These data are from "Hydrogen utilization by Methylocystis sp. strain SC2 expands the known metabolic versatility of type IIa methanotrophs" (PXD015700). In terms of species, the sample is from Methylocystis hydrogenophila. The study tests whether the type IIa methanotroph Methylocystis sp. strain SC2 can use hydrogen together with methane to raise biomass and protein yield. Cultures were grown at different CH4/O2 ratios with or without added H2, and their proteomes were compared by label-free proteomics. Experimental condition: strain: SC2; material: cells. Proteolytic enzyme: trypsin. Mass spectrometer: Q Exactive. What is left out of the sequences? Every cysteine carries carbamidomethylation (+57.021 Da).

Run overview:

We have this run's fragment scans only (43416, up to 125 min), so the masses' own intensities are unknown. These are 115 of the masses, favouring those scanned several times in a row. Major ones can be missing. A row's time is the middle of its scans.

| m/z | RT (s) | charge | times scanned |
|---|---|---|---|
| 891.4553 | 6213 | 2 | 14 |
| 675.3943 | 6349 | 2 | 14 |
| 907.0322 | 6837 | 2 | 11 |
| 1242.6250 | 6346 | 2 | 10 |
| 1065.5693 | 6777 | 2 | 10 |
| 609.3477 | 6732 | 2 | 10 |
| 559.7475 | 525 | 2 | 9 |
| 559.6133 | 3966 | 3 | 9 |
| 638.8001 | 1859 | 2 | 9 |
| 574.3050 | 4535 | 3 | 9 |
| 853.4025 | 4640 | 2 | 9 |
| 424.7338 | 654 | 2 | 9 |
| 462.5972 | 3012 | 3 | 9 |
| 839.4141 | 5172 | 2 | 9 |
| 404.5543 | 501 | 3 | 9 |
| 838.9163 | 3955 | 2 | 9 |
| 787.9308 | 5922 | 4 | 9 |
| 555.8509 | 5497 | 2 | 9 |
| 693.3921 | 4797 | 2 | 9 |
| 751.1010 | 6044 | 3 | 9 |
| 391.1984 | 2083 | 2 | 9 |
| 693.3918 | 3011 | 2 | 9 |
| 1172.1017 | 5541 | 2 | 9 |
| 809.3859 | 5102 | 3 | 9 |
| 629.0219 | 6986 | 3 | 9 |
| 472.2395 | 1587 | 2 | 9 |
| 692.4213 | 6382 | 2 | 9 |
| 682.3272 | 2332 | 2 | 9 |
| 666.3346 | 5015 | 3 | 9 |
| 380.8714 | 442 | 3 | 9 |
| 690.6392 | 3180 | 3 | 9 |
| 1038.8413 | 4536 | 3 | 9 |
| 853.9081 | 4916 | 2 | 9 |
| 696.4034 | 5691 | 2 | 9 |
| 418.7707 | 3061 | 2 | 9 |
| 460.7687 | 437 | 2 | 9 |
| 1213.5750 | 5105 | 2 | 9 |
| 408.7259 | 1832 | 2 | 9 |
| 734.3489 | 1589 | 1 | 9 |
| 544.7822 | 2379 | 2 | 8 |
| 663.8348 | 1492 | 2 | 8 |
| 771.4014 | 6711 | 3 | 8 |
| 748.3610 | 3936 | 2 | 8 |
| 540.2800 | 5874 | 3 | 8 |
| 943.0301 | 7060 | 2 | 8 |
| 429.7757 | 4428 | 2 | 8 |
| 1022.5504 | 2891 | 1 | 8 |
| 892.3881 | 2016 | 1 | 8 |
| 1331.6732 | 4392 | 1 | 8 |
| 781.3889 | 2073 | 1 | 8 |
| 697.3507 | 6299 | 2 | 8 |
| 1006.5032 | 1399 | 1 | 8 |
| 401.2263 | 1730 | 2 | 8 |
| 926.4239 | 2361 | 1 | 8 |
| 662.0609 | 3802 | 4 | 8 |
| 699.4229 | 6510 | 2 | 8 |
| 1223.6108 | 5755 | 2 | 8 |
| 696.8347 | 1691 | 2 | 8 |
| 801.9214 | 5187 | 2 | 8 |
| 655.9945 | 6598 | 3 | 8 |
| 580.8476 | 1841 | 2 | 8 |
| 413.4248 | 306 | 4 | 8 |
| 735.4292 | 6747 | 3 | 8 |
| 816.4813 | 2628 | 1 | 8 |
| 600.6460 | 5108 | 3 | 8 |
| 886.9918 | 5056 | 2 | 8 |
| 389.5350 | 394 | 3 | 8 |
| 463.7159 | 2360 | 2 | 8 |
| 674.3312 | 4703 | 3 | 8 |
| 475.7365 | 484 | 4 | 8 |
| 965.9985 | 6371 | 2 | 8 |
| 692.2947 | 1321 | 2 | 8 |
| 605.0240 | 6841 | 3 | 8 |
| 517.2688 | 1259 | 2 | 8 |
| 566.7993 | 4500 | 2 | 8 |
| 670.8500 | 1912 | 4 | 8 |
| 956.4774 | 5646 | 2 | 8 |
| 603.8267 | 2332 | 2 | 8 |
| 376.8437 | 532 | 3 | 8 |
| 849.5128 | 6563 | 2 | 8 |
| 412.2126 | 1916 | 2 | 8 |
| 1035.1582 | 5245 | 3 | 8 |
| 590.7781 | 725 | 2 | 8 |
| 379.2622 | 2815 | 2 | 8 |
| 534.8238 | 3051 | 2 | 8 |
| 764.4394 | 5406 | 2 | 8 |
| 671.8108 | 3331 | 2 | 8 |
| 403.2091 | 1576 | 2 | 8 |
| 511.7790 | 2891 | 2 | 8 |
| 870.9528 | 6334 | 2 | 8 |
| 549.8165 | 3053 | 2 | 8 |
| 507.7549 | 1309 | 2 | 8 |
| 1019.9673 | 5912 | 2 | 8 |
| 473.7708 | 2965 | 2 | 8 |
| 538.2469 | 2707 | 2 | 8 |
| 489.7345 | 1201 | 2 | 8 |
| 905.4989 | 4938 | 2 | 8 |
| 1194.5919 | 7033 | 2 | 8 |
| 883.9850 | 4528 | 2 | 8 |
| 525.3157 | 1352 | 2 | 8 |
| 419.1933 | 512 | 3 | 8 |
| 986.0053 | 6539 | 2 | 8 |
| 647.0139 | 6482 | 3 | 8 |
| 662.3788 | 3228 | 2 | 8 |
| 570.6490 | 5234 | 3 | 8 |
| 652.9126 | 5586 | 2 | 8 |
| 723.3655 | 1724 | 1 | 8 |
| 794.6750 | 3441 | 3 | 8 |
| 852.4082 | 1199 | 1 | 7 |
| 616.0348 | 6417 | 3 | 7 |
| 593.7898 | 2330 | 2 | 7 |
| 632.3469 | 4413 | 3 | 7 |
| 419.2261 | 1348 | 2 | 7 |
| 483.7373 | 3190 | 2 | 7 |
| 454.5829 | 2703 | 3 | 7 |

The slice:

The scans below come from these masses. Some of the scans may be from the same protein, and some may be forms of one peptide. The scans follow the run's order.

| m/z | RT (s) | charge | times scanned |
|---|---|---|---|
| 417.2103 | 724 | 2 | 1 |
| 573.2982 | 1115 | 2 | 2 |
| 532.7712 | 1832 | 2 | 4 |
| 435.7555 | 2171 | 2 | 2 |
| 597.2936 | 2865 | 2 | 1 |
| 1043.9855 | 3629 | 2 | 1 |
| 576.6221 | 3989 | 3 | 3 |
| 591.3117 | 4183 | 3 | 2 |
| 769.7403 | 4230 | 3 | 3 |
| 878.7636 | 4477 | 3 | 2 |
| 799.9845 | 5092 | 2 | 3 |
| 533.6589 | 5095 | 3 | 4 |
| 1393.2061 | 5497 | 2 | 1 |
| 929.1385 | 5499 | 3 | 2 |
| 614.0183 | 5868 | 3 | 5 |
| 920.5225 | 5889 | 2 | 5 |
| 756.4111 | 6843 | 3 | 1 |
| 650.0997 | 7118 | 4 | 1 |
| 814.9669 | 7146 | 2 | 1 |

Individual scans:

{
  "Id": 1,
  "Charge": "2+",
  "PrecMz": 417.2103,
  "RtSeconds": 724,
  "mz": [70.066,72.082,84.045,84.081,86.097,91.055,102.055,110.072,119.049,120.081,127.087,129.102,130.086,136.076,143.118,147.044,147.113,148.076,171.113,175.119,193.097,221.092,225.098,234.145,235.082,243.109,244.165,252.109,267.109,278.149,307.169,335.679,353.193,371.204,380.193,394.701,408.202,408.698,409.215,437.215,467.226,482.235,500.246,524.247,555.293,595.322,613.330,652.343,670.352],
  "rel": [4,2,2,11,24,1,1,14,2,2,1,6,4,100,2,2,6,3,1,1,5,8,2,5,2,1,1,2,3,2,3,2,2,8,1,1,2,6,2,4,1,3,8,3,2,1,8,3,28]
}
ID: YGIEHSK - 0.99
Identified fragments: 84.045: immonium E-H2O, 84.081: immonium K-NH3, 86.097: immonium L/I, 102.055: immonium E, 110.072: immonium H, 129.102: y1-H2O, 130.086: y1-NH3, 136.076: immonium Y, 143.118: internal GI-CO, 147.113: y1, 171.113: internal GI, 193.097: a2, 221.092: b2, 225.098: internal HS, 234.145: y2, 267.109: internal EH, 307.169: y5(2+), 335.679: y6(2+), 353.193: y3-H2O, 371.204: y3, 380.193: internal IEH, 408.202: precursor-H2O(2+), 408.698: precursor-NH3(2+), 437.215: internal GIEH, 467.226: internal IEHS, 482.235: y4-H2O, 500.246: y4, 595.322: y5-H2O, 613.330: y5, 652.343: y6-H2O, 670.352: y6

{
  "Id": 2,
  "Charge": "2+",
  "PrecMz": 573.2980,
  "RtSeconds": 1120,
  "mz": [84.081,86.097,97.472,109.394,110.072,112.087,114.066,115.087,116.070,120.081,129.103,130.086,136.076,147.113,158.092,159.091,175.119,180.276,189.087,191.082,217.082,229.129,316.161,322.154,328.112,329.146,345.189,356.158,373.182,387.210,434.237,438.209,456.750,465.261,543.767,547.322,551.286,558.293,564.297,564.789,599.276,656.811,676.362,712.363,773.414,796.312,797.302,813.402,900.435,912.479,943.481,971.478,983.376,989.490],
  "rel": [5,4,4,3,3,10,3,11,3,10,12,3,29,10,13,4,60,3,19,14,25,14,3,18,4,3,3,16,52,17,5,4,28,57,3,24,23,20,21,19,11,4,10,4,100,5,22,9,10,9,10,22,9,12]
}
ID: SERPELTSAR - 0.99
Identified fragments: 86.097: immonium L/I, 112.087: immonium R-NH3, 158.092: y1-NH3, 175.119: y1, 189.087: a2, 217.082: b2, 229.129: y2-NH3, 316.161: y3-NH3, 345.189: a3, 356.158: b3-NH3, 373.182: b3, 387.210: y7(2+), 434.237: y4, 456.750: y8-NH3(2+), 465.261: y8(2+), 547.322: y5, 564.297: precursor-H2O(2+), 564.789: precursor-NH3(2+), 599.276: b5, 676.362: y6, 712.363: b6, 773.414: y7, 813.402: b7, 900.435: b8, 912.479: y8-NH3, 943.481: a9, 971.478: b9

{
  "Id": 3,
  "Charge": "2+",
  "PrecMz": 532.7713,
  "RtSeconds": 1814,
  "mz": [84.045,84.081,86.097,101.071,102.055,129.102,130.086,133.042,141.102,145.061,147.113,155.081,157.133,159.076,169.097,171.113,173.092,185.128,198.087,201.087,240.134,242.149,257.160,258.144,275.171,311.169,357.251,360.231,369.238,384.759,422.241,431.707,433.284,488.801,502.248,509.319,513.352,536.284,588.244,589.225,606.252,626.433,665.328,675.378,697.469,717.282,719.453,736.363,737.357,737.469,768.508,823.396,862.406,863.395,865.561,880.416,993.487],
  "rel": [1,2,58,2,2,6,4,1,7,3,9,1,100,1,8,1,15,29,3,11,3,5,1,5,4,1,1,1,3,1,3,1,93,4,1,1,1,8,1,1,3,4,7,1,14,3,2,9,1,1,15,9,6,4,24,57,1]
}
ID: ALGSAENFQK - 0.99
Identified fragments: 84.045: immonium E-H2O, 84.081: immonium K-NH3, 86.097: immonium L/I, 101.071: immonium Q, 102.055: immonium E, 129.102: y1-H2O, 130.086: y1-NH3, 145.061: internal GS, 147.113: y1, 157.133: a2, 159.076: internal SA, 171.113: internal LG, 185.128: b2, 242.149: b3, 257.160: y2-H2O, 258.144: y2-NH3, 275.171: y2, 311.169: b4-H2O, 422.241: y3, 431.707: y8-H2O(2+), 536.284: y4, 665.328: y5, 736.363: y6, 823.396: y7, 862.406: y8-H2O, 863.395: y8-NH3, 880.416: y8
Probably co-isolated: AEPAAIRPIK, 2+, precursor 533.32. Ions: 201.087: b2, 357.251: y3, 513.352: y4, 626.433: y5, 697.469: y6, 768.508: y7, 865.561: y8

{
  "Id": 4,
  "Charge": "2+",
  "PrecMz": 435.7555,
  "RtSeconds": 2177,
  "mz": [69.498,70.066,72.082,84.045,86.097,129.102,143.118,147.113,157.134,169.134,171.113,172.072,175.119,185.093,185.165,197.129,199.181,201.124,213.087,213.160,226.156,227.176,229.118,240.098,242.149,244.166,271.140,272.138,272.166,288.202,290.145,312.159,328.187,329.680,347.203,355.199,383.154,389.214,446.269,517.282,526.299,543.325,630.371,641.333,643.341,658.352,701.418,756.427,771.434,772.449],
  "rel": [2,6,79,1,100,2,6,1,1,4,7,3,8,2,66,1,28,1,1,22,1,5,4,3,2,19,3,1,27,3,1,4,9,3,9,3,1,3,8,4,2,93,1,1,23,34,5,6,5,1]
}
ID: VLDPVATR - 0.99
Identified fragments: 70.066: immonium P, 72.082: immonium V, 86.097: immonium L/I, 143.118: internal VA-CO, 169.134: internal PV-CO, 171.113: internal VA, 175.119: y1, 185.093: internal DP-CO, 185.165: a2, 197.129: internal PV, 201.124: internal LD-CO, 213.087: internal DP, 213.160: b2, 229.118: internal LD, 272.166: y5(2+), 328.187: b3, 329.680: y6(2+), 347.203: y3, 446.269: y4, 526.299: y5-NH3, 543.325: y5, 658.352: y6, 771.434: y7

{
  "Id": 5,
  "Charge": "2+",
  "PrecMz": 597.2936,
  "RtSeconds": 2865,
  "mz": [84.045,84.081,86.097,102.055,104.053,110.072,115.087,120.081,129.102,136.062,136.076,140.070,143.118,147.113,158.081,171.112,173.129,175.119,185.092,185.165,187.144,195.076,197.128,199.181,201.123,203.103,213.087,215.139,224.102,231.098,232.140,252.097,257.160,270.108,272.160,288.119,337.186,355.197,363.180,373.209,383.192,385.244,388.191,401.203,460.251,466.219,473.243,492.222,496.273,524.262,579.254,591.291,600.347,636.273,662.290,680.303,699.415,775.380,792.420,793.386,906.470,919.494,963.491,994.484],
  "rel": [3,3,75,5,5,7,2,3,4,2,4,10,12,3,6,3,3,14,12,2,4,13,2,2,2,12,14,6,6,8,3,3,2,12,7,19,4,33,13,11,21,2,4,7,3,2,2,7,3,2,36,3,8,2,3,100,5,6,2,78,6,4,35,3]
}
ID: ETGLLTAEGM(ox)R - 0.99
Identified fragments: 84.045: immonium E-H2O, 86.097: immonium L/I, 102.055: a1, 104.053: immonium M, 143.118: internal GL-CO, 171.112: internal GL, 175.119: y1, 187.144: internal LT-CO, 197.128: internal LT-H2O, 203.103: a2, 213.087: b2-H2O, 215.139: internal LT, 231.098: b2, 270.108: b3-H2O, 272.160: internal TGL, 288.119: b3, 373.209: a4, 383.192: b4-H2O, 385.244: internal TGLL, 388.191: y7-H2O(2+), 401.203: b4, 473.243: y9-H2O(2+), 496.273: b5-H2O, 524.262: y10-NH3(2+), 579.254: y5, 662.290: y6-H2O, 680.303: y6, 775.380: y7-H2O, 793.386: y7, 906.470: y8, 963.491: y9

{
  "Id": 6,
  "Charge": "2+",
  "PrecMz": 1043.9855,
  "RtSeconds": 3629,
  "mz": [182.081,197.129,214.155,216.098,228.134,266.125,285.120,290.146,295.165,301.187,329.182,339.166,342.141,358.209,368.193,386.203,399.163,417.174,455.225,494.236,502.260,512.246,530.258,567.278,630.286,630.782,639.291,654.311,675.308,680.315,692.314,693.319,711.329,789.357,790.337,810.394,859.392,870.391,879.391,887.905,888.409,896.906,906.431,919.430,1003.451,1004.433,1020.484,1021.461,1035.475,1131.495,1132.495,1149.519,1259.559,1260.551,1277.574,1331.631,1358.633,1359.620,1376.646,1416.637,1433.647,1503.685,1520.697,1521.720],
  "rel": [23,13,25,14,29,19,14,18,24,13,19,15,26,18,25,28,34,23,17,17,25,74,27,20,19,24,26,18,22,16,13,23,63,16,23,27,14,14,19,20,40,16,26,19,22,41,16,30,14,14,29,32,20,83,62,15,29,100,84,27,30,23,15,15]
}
ID: QLDTPHDVDQQVGSGTGGLY - 0.99
Identified fragments: 182.081: y1, 214.155: a2, 216.098: internal GTG, 228.134: internal QV, 295.165: y2, 329.182: a3, 339.166: b3-H2O, 567.278: y6, 630.286: b11-H2O(2+), 630.782: b11-NH3(2+), 639.291: b11(2+), 654.311: y7, 675.308: b6-NH3, 680.315: b12-NH3(2+), 693.319: y8-H2O, 711.329: y8, 789.357: b15(2+), 790.337: b7-NH3, 810.394: y9, 859.392: b17-H2O(2+), 887.905: b18-H2O(2+), 888.409: b8-H2O, 896.906: b18(2+), 906.431: b8, 1003.451: b9-H2O, 1004.433: b9-NH3, 1021.461: b9, 1035.475: precursor-NH3(2+), 1131.495: b10-H2O, 1132.495: b10-NH3, 1149.519: b10, 1259.559: b11-H2O, 1260.551: b11-NH3, 1277.574: b11, 1358.633: b12-H2O, 1359.620: b12-NH3, 1376.646: b12, 1416.637: b13-NH3, 1433.647: b13, 1503.685: b14-NH3, 1520.697: b14

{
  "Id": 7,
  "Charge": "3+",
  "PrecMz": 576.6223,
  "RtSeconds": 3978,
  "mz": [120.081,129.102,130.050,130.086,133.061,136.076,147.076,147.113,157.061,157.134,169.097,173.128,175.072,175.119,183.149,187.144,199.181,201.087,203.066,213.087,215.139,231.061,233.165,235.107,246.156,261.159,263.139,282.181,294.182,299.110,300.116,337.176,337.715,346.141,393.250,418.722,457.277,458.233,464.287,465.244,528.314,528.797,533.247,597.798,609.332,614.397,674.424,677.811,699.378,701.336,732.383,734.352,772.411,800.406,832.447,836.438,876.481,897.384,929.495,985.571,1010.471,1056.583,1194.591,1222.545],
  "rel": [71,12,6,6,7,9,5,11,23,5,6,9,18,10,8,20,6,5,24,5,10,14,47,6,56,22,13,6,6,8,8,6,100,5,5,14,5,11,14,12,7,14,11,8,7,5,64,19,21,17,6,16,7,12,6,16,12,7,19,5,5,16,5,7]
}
ID: no confident match

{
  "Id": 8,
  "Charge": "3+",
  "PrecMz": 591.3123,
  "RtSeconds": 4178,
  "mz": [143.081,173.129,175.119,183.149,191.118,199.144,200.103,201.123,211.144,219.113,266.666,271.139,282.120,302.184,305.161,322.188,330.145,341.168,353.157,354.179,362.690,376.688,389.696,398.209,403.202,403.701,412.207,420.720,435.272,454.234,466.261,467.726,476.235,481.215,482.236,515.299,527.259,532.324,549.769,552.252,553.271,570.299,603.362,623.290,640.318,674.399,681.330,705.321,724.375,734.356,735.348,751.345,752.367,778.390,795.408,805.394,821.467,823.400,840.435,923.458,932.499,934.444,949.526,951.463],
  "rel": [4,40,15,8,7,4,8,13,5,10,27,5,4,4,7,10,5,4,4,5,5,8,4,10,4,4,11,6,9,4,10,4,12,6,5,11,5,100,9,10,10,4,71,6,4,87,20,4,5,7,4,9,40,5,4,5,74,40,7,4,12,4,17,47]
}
ID: SLGSHAQAAQFAAPIFR - 0.99
Identified fragments: 143.081: internal AA, 173.129: a2, 175.119: y1, 183.149: internal PI-CO, 191.118: internal FA-CO, 200.103: internal AQ, 201.123: b2, 211.144: internal PI, 219.113: internal FA, 266.666: y4(2+), 271.139: internal AQA, 282.120: internal GSH, 302.184: y5(2+), 305.161: y2-NH3, 322.188: y2, 341.168: b7(2+), 353.157: internal GSHA, 376.688: b8(2+), 403.202: b9-H2O(2+), 403.701: b9-H2O(2+) iso1, 412.207: b9(2+), 435.272: y3, 467.726: b10-NH3(2+), 476.235: b10(2+), 482.236: b5, 515.299: y4-NH3, 532.324: y4, 549.769: b11(2+), 553.271: b6, 603.362: y5, 674.399: y6, 681.330: b7, 724.375: a8, 734.356: b8-H2O, 735.348: b8-NH3, 752.367: b8, 795.408: a9, 805.394: b9-H2O, 821.467: y7, 823.400: b9, 932.499: y8-NH3, 934.444: b10-NH3, 949.526: y8, 951.463: b10

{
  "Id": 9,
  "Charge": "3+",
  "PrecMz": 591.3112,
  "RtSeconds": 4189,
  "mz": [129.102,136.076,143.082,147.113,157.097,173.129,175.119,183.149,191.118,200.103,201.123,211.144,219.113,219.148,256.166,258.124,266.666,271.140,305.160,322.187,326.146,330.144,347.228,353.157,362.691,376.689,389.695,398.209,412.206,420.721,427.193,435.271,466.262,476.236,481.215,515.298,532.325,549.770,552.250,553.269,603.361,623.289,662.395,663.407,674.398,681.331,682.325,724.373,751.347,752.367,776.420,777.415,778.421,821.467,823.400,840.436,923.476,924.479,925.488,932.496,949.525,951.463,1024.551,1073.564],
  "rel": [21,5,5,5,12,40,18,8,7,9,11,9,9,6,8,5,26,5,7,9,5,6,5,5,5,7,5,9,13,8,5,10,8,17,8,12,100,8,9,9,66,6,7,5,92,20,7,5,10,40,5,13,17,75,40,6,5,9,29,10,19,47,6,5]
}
The same precursor as scan 8 and at about the same time. Shared peaks include that scan's y2, y3, y4, y4(2+), y5, y6, y7 and y8.
ID: SLGSHAQAAQFAAPIFR - 0.99
Identified fragments: 143.082: internal AA, 173.129: a2, 175.119: y1, 183.149: internal PI-CO, 191.118: internal FA-CO, 200.103: internal AQ, 201.123: b2, 211.144: internal PI, 219.113: internal FA, 266.666: y4(2+), 271.140: internal AQA, 305.160: y2-NH3, 322.187: y2, 353.157: internal GSHA, 376.689: b8(2+), 412.206: b9(2+), 435.271: y3, 476.236: b10(2+), 515.298: y4-NH3, 532.325: y4, 549.770: b11(2+), 553.269: b6, 603.361: y5, 674.398: y6, 681.331: b7, 724.373: a8, 752.367: b8, 821.467: y7, 823.400: b9, 932.496: y8-NH3, 949.525: y8, 951.463: b10

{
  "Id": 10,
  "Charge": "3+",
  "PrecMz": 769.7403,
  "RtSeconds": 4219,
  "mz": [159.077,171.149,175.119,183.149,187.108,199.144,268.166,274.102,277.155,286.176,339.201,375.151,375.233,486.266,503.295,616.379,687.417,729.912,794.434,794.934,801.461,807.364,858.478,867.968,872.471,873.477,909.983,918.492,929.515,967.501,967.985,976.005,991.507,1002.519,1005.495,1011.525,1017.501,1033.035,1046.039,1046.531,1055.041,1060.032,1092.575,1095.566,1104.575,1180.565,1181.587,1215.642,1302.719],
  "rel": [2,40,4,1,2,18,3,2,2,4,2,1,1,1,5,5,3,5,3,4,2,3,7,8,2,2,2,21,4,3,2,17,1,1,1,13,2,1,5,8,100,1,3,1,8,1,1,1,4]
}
ID: VVSADTFERPIYAGNAIQTVR - 0.99
Identified fragments: 159.077: internal SA, 171.149: a2, 175.119: y1, 187.108: internal VS, 199.144: b2, 268.166: b3-H2O, 274.102: internal SAD, 277.155: internal IY, 286.176: b3, 339.201: b4-H2O, 375.151: internal SADT, 375.233: y3, 486.266: y4-NH3, 503.295: y4, 616.379: y5, 687.417: y6, 729.912: y13(2+), 794.434: y14(2+), 794.934: y14(2+) iso1, 801.461: y7, 858.478: y8, 867.968: y15(2+), 909.983: y16-NH3(2+), 918.492: y16(2+), 929.515: y9, 967.501: y17-NH3(2+), 976.005: y17(2+), 1002.519: y18-H2O(2+), 1005.495: b9, 1011.525: y18(2+), 1046.039: y19-H2O(2+), 1046.531: y19-NH3(2+), 1055.041: y19(2+), 1092.575: y10, 1095.566: y20-H2O(2+), 1104.575: y20(2+), 1215.642: b11, 1302.719: y12

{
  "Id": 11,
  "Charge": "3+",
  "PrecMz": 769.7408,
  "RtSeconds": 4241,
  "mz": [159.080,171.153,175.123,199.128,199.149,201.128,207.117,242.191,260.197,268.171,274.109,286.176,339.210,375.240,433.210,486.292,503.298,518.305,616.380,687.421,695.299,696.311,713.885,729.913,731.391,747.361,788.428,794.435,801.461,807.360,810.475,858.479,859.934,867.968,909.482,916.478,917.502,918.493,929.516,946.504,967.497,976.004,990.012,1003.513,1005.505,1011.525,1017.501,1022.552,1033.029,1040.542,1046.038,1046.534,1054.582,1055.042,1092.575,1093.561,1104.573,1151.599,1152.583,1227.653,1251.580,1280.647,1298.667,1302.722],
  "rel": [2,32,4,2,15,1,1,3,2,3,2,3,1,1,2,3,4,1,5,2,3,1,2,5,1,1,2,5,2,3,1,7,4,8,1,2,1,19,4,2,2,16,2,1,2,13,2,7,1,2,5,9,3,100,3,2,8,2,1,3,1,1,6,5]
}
Same precursor as scan 10 and at about the same time. Shared peaks include that scan's y13(2+), y14(2+), y15(2+), y16(2+), y17(2+), y18(2+), y19(2+) and y20(2+).
ID: VVSADTFERPIYAGNAIQTVR - 0.99
Identified fragments: 286.176: b3, 375.240: y3, 503.298: y4, 616.380: y5, 687.421: y6, 729.913: y13(2+), 794.435: y14(2+), 801.461: y7, 858.479: y8, 867.968: y15(2+), 909.482: y16-H2O(2+), 918.493: y16(2+), 929.516: y9, 967.497: y17-NH3(2+), 976.004: y17(2+), 1005.505: b9, 1011.525: y18(2+), 1046.038: y19-H2O(2+), 1046.534: y19-NH3(2+), 1055.042: y19(2+), 1092.575: y10, 1104.573: y20(2+), 1302.722: y12

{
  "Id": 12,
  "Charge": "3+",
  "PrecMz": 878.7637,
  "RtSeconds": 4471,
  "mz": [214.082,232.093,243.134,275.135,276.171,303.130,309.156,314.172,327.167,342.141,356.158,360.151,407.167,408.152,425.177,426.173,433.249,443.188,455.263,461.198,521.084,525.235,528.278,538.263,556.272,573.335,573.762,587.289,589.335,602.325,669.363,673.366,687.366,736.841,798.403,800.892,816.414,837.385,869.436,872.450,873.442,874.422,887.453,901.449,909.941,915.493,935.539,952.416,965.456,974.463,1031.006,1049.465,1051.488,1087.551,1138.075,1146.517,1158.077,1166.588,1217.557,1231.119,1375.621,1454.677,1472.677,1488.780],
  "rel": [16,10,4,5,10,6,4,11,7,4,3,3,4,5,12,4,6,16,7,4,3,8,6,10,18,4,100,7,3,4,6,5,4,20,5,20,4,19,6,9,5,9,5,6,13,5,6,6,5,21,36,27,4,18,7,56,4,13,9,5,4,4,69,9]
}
ID: SSGAGTILEAFKPGTAPPDSYSGGGGPR - 0.99
Identified fragments: 214.082: b3-H2O, 232.093: b3, 243.134: internal LE, 275.135: a4, 276.171: internal FK, 303.130: b4, 314.172: internal LEA, 327.167: internal PGTA, 342.141: b5-H2O, 360.151: b5, 443.188: b6-H2O, 461.198: b6, 525.235: y11(2+), 556.272: b7-H2O, 573.762: y12(2+), 587.289: y7, 669.363: b8-H2O, 687.366: b8, 736.841: y16(2+), 798.403: b9-H2O, 800.892: y17(2+), 816.414: b9, 837.385: y9, 869.436: b10-H2O, 874.422: y18(2+), 887.453: b10, 909.941: y19(2+), 952.416: y10, 965.456: y20-H2O(2+), 974.463: y20(2+), 1031.006: y21(2+), 1049.465: y11, 1087.551: y22(2+), 1138.075: y23(2+), 1146.517: y12, 1158.077: y24-NH3(2+), 1166.588: y24(2+), 1217.557: y13, 1375.621: y15, 1454.677: y16-H2O, 1472.677: y16, 1488.780: b16

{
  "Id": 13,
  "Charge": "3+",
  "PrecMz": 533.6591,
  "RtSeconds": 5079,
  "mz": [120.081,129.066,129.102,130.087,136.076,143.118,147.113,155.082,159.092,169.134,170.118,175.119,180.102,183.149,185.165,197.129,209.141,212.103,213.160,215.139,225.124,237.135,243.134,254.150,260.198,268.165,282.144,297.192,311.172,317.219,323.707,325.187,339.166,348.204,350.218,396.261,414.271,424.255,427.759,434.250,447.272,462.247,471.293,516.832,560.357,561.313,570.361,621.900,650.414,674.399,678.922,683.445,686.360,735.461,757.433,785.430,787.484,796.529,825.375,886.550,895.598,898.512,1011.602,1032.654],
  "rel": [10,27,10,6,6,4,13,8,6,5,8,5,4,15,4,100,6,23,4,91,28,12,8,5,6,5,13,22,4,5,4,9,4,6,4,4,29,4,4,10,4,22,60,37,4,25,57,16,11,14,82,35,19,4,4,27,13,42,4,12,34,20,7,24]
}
ID: EIGGPIHVLIVGPGLK - 0.99
Identified fragments: 129.102: y1-H2O, 130.087: y1-NH3, 147.113: y1, 155.082: internal GP, 185.165: internal VL-CO, 209.141: internal HV-CO, 212.103: internal GGP, 213.160: internal VL, 215.139: a2, 225.124: b2-H2O, 237.135: internal HV, 243.134: b2, 254.150: internal VGP, 260.198: y2, 268.165: internal GPI, 282.144: b3-H2O, 311.172: internal VGPG, 317.219: y3, 325.187: internal IGGP, 339.166: b4-H2O, 348.204: internal PIH, 350.218: internal IHV, 396.261: y4-H2O, 414.271: y4, 447.272: internal PIHV, 471.293: y5, 516.832: y10(2+), 560.357: internal PIHVL, 570.361: y6, 621.900: y12(2+), 650.414: y13(2+), 678.922: y14(2+), 683.445: y7, 686.360: b7-H2O, 735.461: y15(2+), 785.430: b8-H2O, 796.529: y8, 895.598: y9, 898.512: b9-H2O, 1011.602: b10-H2O, 1032.654: y10

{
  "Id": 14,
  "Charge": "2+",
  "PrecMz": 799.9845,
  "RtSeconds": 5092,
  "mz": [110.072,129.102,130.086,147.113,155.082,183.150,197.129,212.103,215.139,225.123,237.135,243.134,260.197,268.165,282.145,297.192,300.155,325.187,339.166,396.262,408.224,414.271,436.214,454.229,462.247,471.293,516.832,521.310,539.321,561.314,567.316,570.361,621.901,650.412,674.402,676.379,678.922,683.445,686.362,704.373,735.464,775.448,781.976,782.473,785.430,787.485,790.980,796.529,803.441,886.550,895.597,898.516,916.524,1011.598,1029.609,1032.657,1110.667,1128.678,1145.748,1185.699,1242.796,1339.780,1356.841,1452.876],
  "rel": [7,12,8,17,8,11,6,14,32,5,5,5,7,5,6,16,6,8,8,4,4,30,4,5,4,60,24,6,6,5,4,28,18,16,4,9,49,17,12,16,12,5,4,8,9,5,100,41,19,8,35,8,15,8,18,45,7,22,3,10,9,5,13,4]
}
Same neutral mass as scan 13, at another charge and at about the same time. Shared peaks include that scan's y8, y9, y10, y10(2+), y12(2+), y13(2+), y14(2+) and y15(2+).
ID: EIGGPIHVLIVGPGLK - 0.99
Identified fragments: 110.072: immonium H, 129.102: y1-H2O, 130.086: y1-NH3, 147.113: y1, 155.082: internal GP, 212.103: internal GGP, 215.139: a2, 225.123: b2-H2O, 237.135: internal HV, 243.134: b2, 260.197: y2, 268.165: internal GPI, 282.145: b3-H2O, 300.155: b3, 325.187: internal IGGP, 339.166: b4-H2O, 396.262: y4-H2O, 414.271: y4, 436.214: b5-H2O, 454.229: b5, 471.293: y5, 516.832: y10(2+), 539.321: a6, 567.316: b6, 570.361: y6, 621.901: y12(2+), 650.412: y13(2+), 676.379: a7, 678.922: y14(2+), 683.445: y7, 686.362: b7-H2O, 704.373: b7, 735.464: y15(2+), 775.448: a8, 785.430: b8-H2O, 790.980: precursor-H2O(2+), 796.529: y8, 803.441: b8, 895.597: y9, 898.516: b9-H2O, 916.524: b9, 1011.598: b10-H2O, 1029.609: b10, 1032.657: y10, 1110.667: b11-H2O, 1128.678: b11, 1145.748: y11, 1185.699: b12, 1242.796: y12, 1339.780: b14, 1356.841: y14

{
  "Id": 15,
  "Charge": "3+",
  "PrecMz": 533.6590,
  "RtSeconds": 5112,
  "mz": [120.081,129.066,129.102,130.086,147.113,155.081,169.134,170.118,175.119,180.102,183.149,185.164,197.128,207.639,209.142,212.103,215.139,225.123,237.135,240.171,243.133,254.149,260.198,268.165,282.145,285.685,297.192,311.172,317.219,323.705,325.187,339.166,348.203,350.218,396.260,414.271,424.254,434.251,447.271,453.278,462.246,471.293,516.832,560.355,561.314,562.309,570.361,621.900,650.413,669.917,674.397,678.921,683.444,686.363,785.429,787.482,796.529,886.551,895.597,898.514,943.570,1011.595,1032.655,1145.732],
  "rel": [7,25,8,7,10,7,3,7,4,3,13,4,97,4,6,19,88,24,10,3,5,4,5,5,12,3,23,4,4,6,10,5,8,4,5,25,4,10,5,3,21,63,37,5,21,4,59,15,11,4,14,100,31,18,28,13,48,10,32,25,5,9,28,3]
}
Same precursor as scan 13. Recurring here: that scan's y7, y8, y9, y10, y10(2+), y12(2+), y13(2+) and y14(2+).
ID: EIGGPIHVLIVGPGLK - 0.99
Identified fragments: 129.102: y1-H2O, 130.086: y1-NH3, 147.113: y1, 155.081: internal GP, 207.639: y4(2+), 209.142: internal HV-CO, 212.103: internal GGP, 215.139: a2, 225.123: b2-H2O, 237.135: internal HV, 243.133: b2, 254.149: internal VGP, 260.198: y2, 268.165: internal GPI, 282.145: b3-H2O, 285.685: y6(2+), 311.172: internal VGPG, 317.219: y3, 325.187: internal IGGP, 339.166: b4-H2O, 348.203: internal PIH, 350.218: internal IHV, 396.260: y4-H2O, 414.271: y4, 447.271: internal PIHV, 471.293: y5, 516.832: y10(2+), 560.355: internal PIHVL, 570.361: y6, 621.900: y12(2+), 650.413: y13(2+), 678.921: y14(2+), 683.444: y7, 686.363: b7-H2O, 785.429: b8-H2O, 796.529: y8, 895.597: y9, 898.514: b9-H2O, 1011.595: b10-H2O, 1032.655: y10, 1145.732: y11

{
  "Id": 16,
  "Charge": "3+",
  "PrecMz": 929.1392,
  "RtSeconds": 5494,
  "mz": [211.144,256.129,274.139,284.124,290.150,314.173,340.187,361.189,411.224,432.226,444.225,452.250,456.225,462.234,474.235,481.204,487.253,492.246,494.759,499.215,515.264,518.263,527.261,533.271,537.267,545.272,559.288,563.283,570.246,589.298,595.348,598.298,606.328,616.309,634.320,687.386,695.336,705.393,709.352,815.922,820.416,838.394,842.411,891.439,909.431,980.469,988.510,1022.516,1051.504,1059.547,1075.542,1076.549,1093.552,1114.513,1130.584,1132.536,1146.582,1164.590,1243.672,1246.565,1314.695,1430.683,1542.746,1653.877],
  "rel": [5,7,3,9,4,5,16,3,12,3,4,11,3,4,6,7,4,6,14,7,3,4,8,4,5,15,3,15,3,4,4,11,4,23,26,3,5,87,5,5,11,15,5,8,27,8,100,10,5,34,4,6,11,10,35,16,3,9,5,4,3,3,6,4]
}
ID: TTAFAAAPEGGSAPIEAIAAPADPGVSAFK - 0.90
Identified fragments: 211.144: internal PI, 256.129: b3-H2O, 274.139: b3, 284.124: internal PEG, 290.150: internal AFA, 314.173: internal IEA, 340.187: internal PIE, 361.189: internal AFAA, 411.224: internal APIE, 452.250: y4, 474.235: b5-H2O, 492.246: b5, 494.759: y10(2+), 499.215: internal PEGGSA, 537.267: internal PADPGV, 545.272: b6-H2O, 559.288: internal PGVSAF, 563.283: b6, 595.348: internal PIEAIA, 606.328: a7, 616.309: b7-H2O, 634.320: b7, 687.386: y7-H2O, 705.393: y7, 820.416: y8, 842.411: b9-H2O, 988.510: y10, 1059.547: y11, 1076.549: y23(2+), 1114.513: b13-H2O, 1130.584: y12, 1132.536: b13, 1243.672: y13, 1314.695: y14, 1542.746: b17, 1653.877: y17

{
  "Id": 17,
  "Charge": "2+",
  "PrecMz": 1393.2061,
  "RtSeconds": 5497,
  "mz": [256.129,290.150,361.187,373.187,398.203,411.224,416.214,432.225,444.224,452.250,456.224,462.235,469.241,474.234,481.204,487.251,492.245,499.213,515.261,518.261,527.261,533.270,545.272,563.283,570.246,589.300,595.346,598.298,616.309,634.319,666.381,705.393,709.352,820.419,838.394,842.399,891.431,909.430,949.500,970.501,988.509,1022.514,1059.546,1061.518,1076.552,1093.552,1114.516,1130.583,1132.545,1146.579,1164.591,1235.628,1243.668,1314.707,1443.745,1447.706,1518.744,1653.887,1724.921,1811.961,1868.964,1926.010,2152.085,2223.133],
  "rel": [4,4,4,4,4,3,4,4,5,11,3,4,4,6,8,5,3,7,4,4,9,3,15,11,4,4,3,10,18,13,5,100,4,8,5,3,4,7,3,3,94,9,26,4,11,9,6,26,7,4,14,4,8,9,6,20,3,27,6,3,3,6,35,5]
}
The same neutral mass as scan 16, in a different charge state and at about the same time. Shared peaks include scan 16's y8, y10, y11, y12, y13, y14, y17 and y23(2+).
ID: TTAFAAAPEGGSAPIEAIAAPADPGVSAFK - 0.99
Identified fragments: 256.129: b3-H2O, 290.150: internal AFA, 361.187: internal AFAA, 411.224: internal APIE, 452.250: y4, 474.234: b5-H2O, 492.245: b5, 499.213: internal PEGGSA, 545.272: b6-H2O, 563.283: b6, 595.346: internal PIEAIA, 616.309: b7-H2O, 634.319: b7, 705.393: y7, 820.419: y8, 842.399: b9-H2O, 970.501: y10-H2O, 988.509: y10, 1059.546: y11, 1076.552: y23(2+), 1114.516: b13-H2O, 1130.583: y12, 1243.668: y13, 1314.707: y14, 1443.745: y15, 1653.887: y17, 1724.921: y18, 1811.961: y19, 1868.964: y20, 1926.010: y21, 2152.085: y23, 2223.133: y24

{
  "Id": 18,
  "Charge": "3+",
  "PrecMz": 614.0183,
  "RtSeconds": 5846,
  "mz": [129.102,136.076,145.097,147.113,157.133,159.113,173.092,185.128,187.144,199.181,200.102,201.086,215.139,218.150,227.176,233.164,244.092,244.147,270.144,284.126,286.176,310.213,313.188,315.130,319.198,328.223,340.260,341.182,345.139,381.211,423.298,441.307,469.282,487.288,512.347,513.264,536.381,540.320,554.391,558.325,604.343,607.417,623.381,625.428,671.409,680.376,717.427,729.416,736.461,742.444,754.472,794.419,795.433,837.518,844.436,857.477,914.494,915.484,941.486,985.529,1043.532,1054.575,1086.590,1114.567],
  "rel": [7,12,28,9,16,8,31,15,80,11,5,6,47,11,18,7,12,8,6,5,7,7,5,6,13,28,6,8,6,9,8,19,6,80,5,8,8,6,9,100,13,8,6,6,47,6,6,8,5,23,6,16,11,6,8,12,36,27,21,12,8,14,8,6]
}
ID: TILLLAETAGDAIAPATAK - 0.99
Identified fragments: 129.102: y1-H2O, 145.097: internal TA-CO, 147.113: y1, 157.133: internal LA-CO, 173.092: internal TA, 185.128: internal LA, 187.144: a2, 199.181: internal IL-CO, 201.086: internal AE, 215.139: b2, 218.150: y2, 227.176: internal IL, 244.092: internal AGD, 244.147: y5(2+), 270.144: internal PAT, 310.213: b3-H2O, 315.130: internal AGDA, 319.198: y3, 328.223: b3, 340.260: internal ILL, 341.182: internal APAT, 345.139: internal TAGD, 423.298: b4-H2O, 441.307: b4, 469.282: y5-H2O, 487.288: y5, 536.381: b5-H2O, 554.391: b5, 558.325: y6, 607.417: b6-H2O, 625.428: b6, 671.409: y7, 736.461: b7-H2O, 742.444: y8, 754.472: b7, 857.477: y9, 914.494: y10, 985.529: y11

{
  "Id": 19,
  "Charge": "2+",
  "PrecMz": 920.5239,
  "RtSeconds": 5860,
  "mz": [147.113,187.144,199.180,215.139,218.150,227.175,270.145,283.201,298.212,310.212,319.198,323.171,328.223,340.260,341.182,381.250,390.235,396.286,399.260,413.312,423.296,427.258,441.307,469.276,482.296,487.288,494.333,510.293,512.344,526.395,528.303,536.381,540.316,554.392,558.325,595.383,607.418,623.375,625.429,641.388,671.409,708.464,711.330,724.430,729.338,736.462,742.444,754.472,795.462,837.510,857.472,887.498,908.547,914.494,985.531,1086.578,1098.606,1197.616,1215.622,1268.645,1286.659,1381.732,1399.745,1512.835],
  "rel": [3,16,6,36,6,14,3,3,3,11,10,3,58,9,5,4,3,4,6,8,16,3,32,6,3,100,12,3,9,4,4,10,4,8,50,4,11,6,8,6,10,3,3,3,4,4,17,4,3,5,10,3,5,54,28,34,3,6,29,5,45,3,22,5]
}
Same neutral mass as scan 18, in a different charge state and at about the same time. Recurring here: that scan's y3, y5, y6, y7, y8, y9, y10 and y11.
ID: TILLLAETAGDAIAPATAK - 0.99
Identified fragments: 147.113: y1, 187.144: a2, 199.180: internal IL-CO, 215.139: b2, 218.150: y2, 227.175: internal IL, 270.145: internal PAT, 298.212: internal LLA, 310.212: b3-H2O, 319.198: y3, 328.223: b3, 340.260: internal ILL, 341.182: internal APAT, 390.235: y4, 413.312: a4, 423.296: b4-H2O, 427.258: internal LLAE, 441.307: b4, 469.276: y5-H2O, 487.288: y5, 526.395: a5, 536.381: b5-H2O, 540.316: y6-H2O, 554.392: b5, 558.325: y6, 607.418: b6-H2O, 625.429: b6, 671.409: y7, 724.430: y8-H2O, 736.462: b7-H2O, 742.444: y8, 754.472: b7, 837.510: b8-H2O, 857.472: y9, 908.547: b9-H2O, 914.494: y10, 985.531: y11, 1086.578: y12, 1098.606: b11, 1197.616: y13-H2O, 1215.622: y13, 1268.645: y14-H2O, 1286.659: y14, 1381.732: y15-H2O, 1399.745: y15, 1512.835: y16

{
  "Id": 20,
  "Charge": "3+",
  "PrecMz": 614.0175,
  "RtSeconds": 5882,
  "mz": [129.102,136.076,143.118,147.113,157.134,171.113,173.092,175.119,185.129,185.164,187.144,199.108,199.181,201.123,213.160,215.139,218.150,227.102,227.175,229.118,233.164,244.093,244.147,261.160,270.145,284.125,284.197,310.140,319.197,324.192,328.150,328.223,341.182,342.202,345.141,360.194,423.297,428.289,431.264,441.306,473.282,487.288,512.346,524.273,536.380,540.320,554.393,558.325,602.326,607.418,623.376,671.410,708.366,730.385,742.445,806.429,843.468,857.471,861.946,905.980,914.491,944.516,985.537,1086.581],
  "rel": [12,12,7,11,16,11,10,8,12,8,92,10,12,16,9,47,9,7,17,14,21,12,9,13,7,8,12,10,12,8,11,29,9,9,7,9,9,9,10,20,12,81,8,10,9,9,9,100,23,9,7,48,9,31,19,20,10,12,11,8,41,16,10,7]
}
The same precursor as scan 18. The peaks in common include that scan's y5, y5(2+), y6, y7, y8, y9, y10 and y11.
ID: TILLLAETAGDAIAPATAK - 0.99
Identified fragments: 129.102: y1-H2O, 147.113: y1, 157.134: internal LA-CO, 173.092: internal TA, 185.129: internal LA, 187.144: a2, 199.181: internal IL-CO, 201.123: y2-NH3, 215.139: b2, 218.150: y2, 227.175: internal IL, 244.093: internal AGD, 244.147: y5(2+), 270.145: internal PAT, 319.197: y3, 328.223: b3, 341.182: internal APAT, 345.141: internal TAGD, 423.297: b4-H2O, 441.306: b4, 487.288: y5, 536.380: b5-H2O, 540.320: y6-H2O, 554.393: b5, 558.325: y6, 607.418: b6-H2O, 671.410: y7, 742.445: y8, 857.471: y9, 914.491: y10, 985.537: y11, 1086.581: y12

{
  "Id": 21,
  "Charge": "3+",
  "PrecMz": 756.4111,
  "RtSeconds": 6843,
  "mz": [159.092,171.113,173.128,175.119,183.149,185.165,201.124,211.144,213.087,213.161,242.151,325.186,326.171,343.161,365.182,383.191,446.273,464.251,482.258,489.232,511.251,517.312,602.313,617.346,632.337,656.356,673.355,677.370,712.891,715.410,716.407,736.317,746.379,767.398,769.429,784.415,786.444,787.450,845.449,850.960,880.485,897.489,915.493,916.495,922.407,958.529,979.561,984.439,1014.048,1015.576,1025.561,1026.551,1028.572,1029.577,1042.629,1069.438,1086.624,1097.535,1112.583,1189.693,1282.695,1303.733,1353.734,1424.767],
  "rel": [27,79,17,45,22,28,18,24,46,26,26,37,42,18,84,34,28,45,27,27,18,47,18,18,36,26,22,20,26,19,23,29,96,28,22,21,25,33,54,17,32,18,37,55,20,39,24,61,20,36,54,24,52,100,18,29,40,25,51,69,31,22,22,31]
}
ID: AVAPDLYIAAGISGAIQHLAGMK - 0.99
Identified fragments: 171.113: b2, 242.151: b3, 326.171: internal PDL, 383.191: internal VAPD, 489.232: internal PDLY, 656.356: y6, 673.355: internal PDLYIA, 677.370: y14(2+), 712.891: y15(2+), 767.398: y7-NH3, 769.429: y16(2+), 784.415: y7, 850.960: y17(2+), 897.489: y8, 958.529: b20-NH3(2+), 1025.561: y10, 1112.583: y11, 1282.695: y13, 1353.734: y14, 1424.767: y15

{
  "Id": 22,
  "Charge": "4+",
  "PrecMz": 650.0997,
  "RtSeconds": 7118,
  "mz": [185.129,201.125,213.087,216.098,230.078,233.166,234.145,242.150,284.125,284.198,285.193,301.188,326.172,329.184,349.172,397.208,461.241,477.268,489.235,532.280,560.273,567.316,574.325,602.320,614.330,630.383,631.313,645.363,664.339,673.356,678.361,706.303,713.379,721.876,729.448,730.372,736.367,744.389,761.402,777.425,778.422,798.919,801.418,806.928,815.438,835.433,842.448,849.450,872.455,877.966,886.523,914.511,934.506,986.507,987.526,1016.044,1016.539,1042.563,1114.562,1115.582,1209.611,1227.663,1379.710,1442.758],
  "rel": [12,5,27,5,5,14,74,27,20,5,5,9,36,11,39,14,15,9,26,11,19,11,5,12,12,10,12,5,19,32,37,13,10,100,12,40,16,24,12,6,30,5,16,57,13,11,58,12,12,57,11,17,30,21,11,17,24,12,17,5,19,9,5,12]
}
Compared with scan 21, this peptide measures about 330.16 Da heavier. Recurring here: that scan's b3. Shifted by that mass, divided by the ion's charge: scan 21's y6 to 986.507 (y9 here), y7 to 1114.562 (y10 here), y8 to 1227.663 (y11 here), y11 to 1442.758 (y14 here), y14(2+) to 842.448 (y17(2+) here).
ID: AVAPDLYIAAGISGAIQHLAGMKDSK - 0.99
Identified fragments: 185.129: internal IA, 201.125: internal IS, 213.087: internal PD, 216.098: internal SGA, 234.145: y2, 242.150: b3, 284.125: internal APD, 326.172: internal PDL, 329.184: internal AGIS, 349.172: y3, 397.208: internal APDL, 477.268: y4, 489.235: internal PDLY, 567.316: b6, 602.320: internal PDLYI, 614.330: y11(2+), 673.356: internal PDLYIA, 678.361: y13(2+), 721.876: y14(2+), 730.372: b7, 736.367: y7, 778.422: y15(2+), 806.928: y16(2+), 842.448: y17(2+), 849.450: y8, 877.966: y18(2+), 914.511: b9, 934.506: y19(2+), 986.507: y9, 1016.044: y20(2+), 1016.539: y20(2+) iso1, 1042.563: b11, 1114.562: y10, 1227.663: y11, 1442.758: y14

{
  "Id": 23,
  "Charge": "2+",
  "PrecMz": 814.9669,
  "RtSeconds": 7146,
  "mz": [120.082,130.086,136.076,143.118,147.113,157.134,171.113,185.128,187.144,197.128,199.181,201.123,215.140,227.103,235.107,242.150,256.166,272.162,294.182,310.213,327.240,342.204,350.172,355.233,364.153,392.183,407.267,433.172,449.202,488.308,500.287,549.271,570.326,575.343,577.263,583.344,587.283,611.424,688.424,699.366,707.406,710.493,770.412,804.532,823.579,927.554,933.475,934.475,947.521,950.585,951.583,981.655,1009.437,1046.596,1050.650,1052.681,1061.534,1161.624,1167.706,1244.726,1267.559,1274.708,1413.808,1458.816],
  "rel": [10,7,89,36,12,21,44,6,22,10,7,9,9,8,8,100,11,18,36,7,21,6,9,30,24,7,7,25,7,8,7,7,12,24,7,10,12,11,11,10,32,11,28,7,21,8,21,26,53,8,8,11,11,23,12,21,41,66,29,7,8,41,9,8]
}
ID: VAALLDVMQISDIIK - 0.99
Identified fragments: 130.086: y1-NH3, 143.118: a2, 147.113: y1, 171.113: b2, 242.150: b3, 256.166: internal AAL, 327.240: a4, 342.204: internal LLD, 355.233: b4, 488.308: y4, 575.343: y5, 583.344: b6, 688.424: y6, 947.521: y8, 1046.596: y9, 1161.624: y10, 1274.708: y11, 1458.816: y13

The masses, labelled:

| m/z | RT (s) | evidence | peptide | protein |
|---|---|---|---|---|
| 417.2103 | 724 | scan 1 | YGIEHSK | Penicillin-binding protein 1A (A0ABX6ELZ7) |
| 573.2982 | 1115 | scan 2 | SERPELTSAR | Electron transfer flavoprotein subunit alpha/FixB family protein (A0ABX6EHE6) |
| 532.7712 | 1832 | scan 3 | ALGSAENFQK | Electron transfer flavoprotein subunit alpha/FixB family protein (A0ABX6EHE6) |
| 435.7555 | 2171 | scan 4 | VLDPVATR | Electron transfer flavoprotein subunit alpha/FixB family protein (A0ABX6EHE6) |
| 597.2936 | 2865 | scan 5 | ETGLLTAEGM(ox)R | Penicillin-binding protein 1A (A0ABX6ELZ7) |
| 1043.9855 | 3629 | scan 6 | QLDTPHDVDQQVGSGTGGLY | Penicillin-binding protein 1A (A0ABX6ELZ7) |
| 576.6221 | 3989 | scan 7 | not assigned | - |
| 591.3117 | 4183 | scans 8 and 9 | SLGSHAQAAQFAAPIFR | Penicillin-binding protein 1A (A0ABX6ELZ7) |
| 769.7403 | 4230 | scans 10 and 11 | VVSADTFERPIYAGNAIQTVR | Electron transfer flavoprotein subunit alpha/FixB family protein (A0ABX6EHE6) |
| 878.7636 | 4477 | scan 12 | SSGAGTILEAFKPGTAPPDSYSGGGGPR | Penicillin-binding protein 1A (A0ABX6ELZ7) |
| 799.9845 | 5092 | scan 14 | EIGGPIHVLIVGPGLK | Electron transfer flavoprotein subunit alpha/FixB family protein (A0ABX6EHE6) |
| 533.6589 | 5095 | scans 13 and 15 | EIGGPIHVLIVGPGLK | Electron transfer flavoprotein subunit alpha/FixB family protein (A0ABX6EHE6) |
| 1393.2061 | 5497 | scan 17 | TTAFAAAPEGGSAPIEAIAAPADPGVSAFK | Electron transfer flavoprotein subunit alpha/FixB family protein (A0ABX6EHE6) |
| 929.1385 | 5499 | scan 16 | TTAFAAAPEGGSAPIEAIAAPADPGVSAFK | Electron transfer flavoprotein subunit alpha/FixB family protein (A0ABX6EHE6) |
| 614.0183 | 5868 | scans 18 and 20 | TILLLAETAGDAIAPATAK | Electron transfer flavoprotein subunit alpha/FixB family protein (A0ABX6EHE6) |
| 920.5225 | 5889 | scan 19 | TILLLAETAGDAIAPATAK | Electron transfer flavoprotein subunit alpha/FixB family protein (A0ABX6EHE6) |
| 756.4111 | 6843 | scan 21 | AVAPDLYIAAGISGAIQHLAGMK | Electron transfer flavoprotein subunit alpha/FixB family protein (A0ABX6EHE6) |
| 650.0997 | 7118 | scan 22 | AVAPDLYIAAGISGAIQHLAGMKDSK | Electron transfer flavoprotein subunit alpha/FixB family protein (A0ABX6EHE6) |
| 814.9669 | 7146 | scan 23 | VAALLDVMQISDIIK | Electron transfer flavoprotein subunit alpha/FixB family protein (A0ABX6EHE6) |

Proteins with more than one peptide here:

- Scans 1, 5, 6, 8, 9 and 12: 5 peptides of Penicillin-binding protein 1A (F7D13_13975, A0ABX6ELZ7, Methylocystis rosea). These scans cover residues 383-393, 523-529, 704-720 and 754-801 of its 801 residues.
- Scans 2, 3, 4, 10, 11, 13, 14, 15, 16, 17, 18, 19, 20, 21, 22 and 23: 10 peptides of Electron transfer flavoprotein subunit alpha/FixB family protein (F7D13_09245, A0ABX6EHE6, Methylocystis rosea). These scans cover residues 2-20, 27-42, 102-137, 149-178, 185-194, 202-219 and 248-273 of its 314 residues.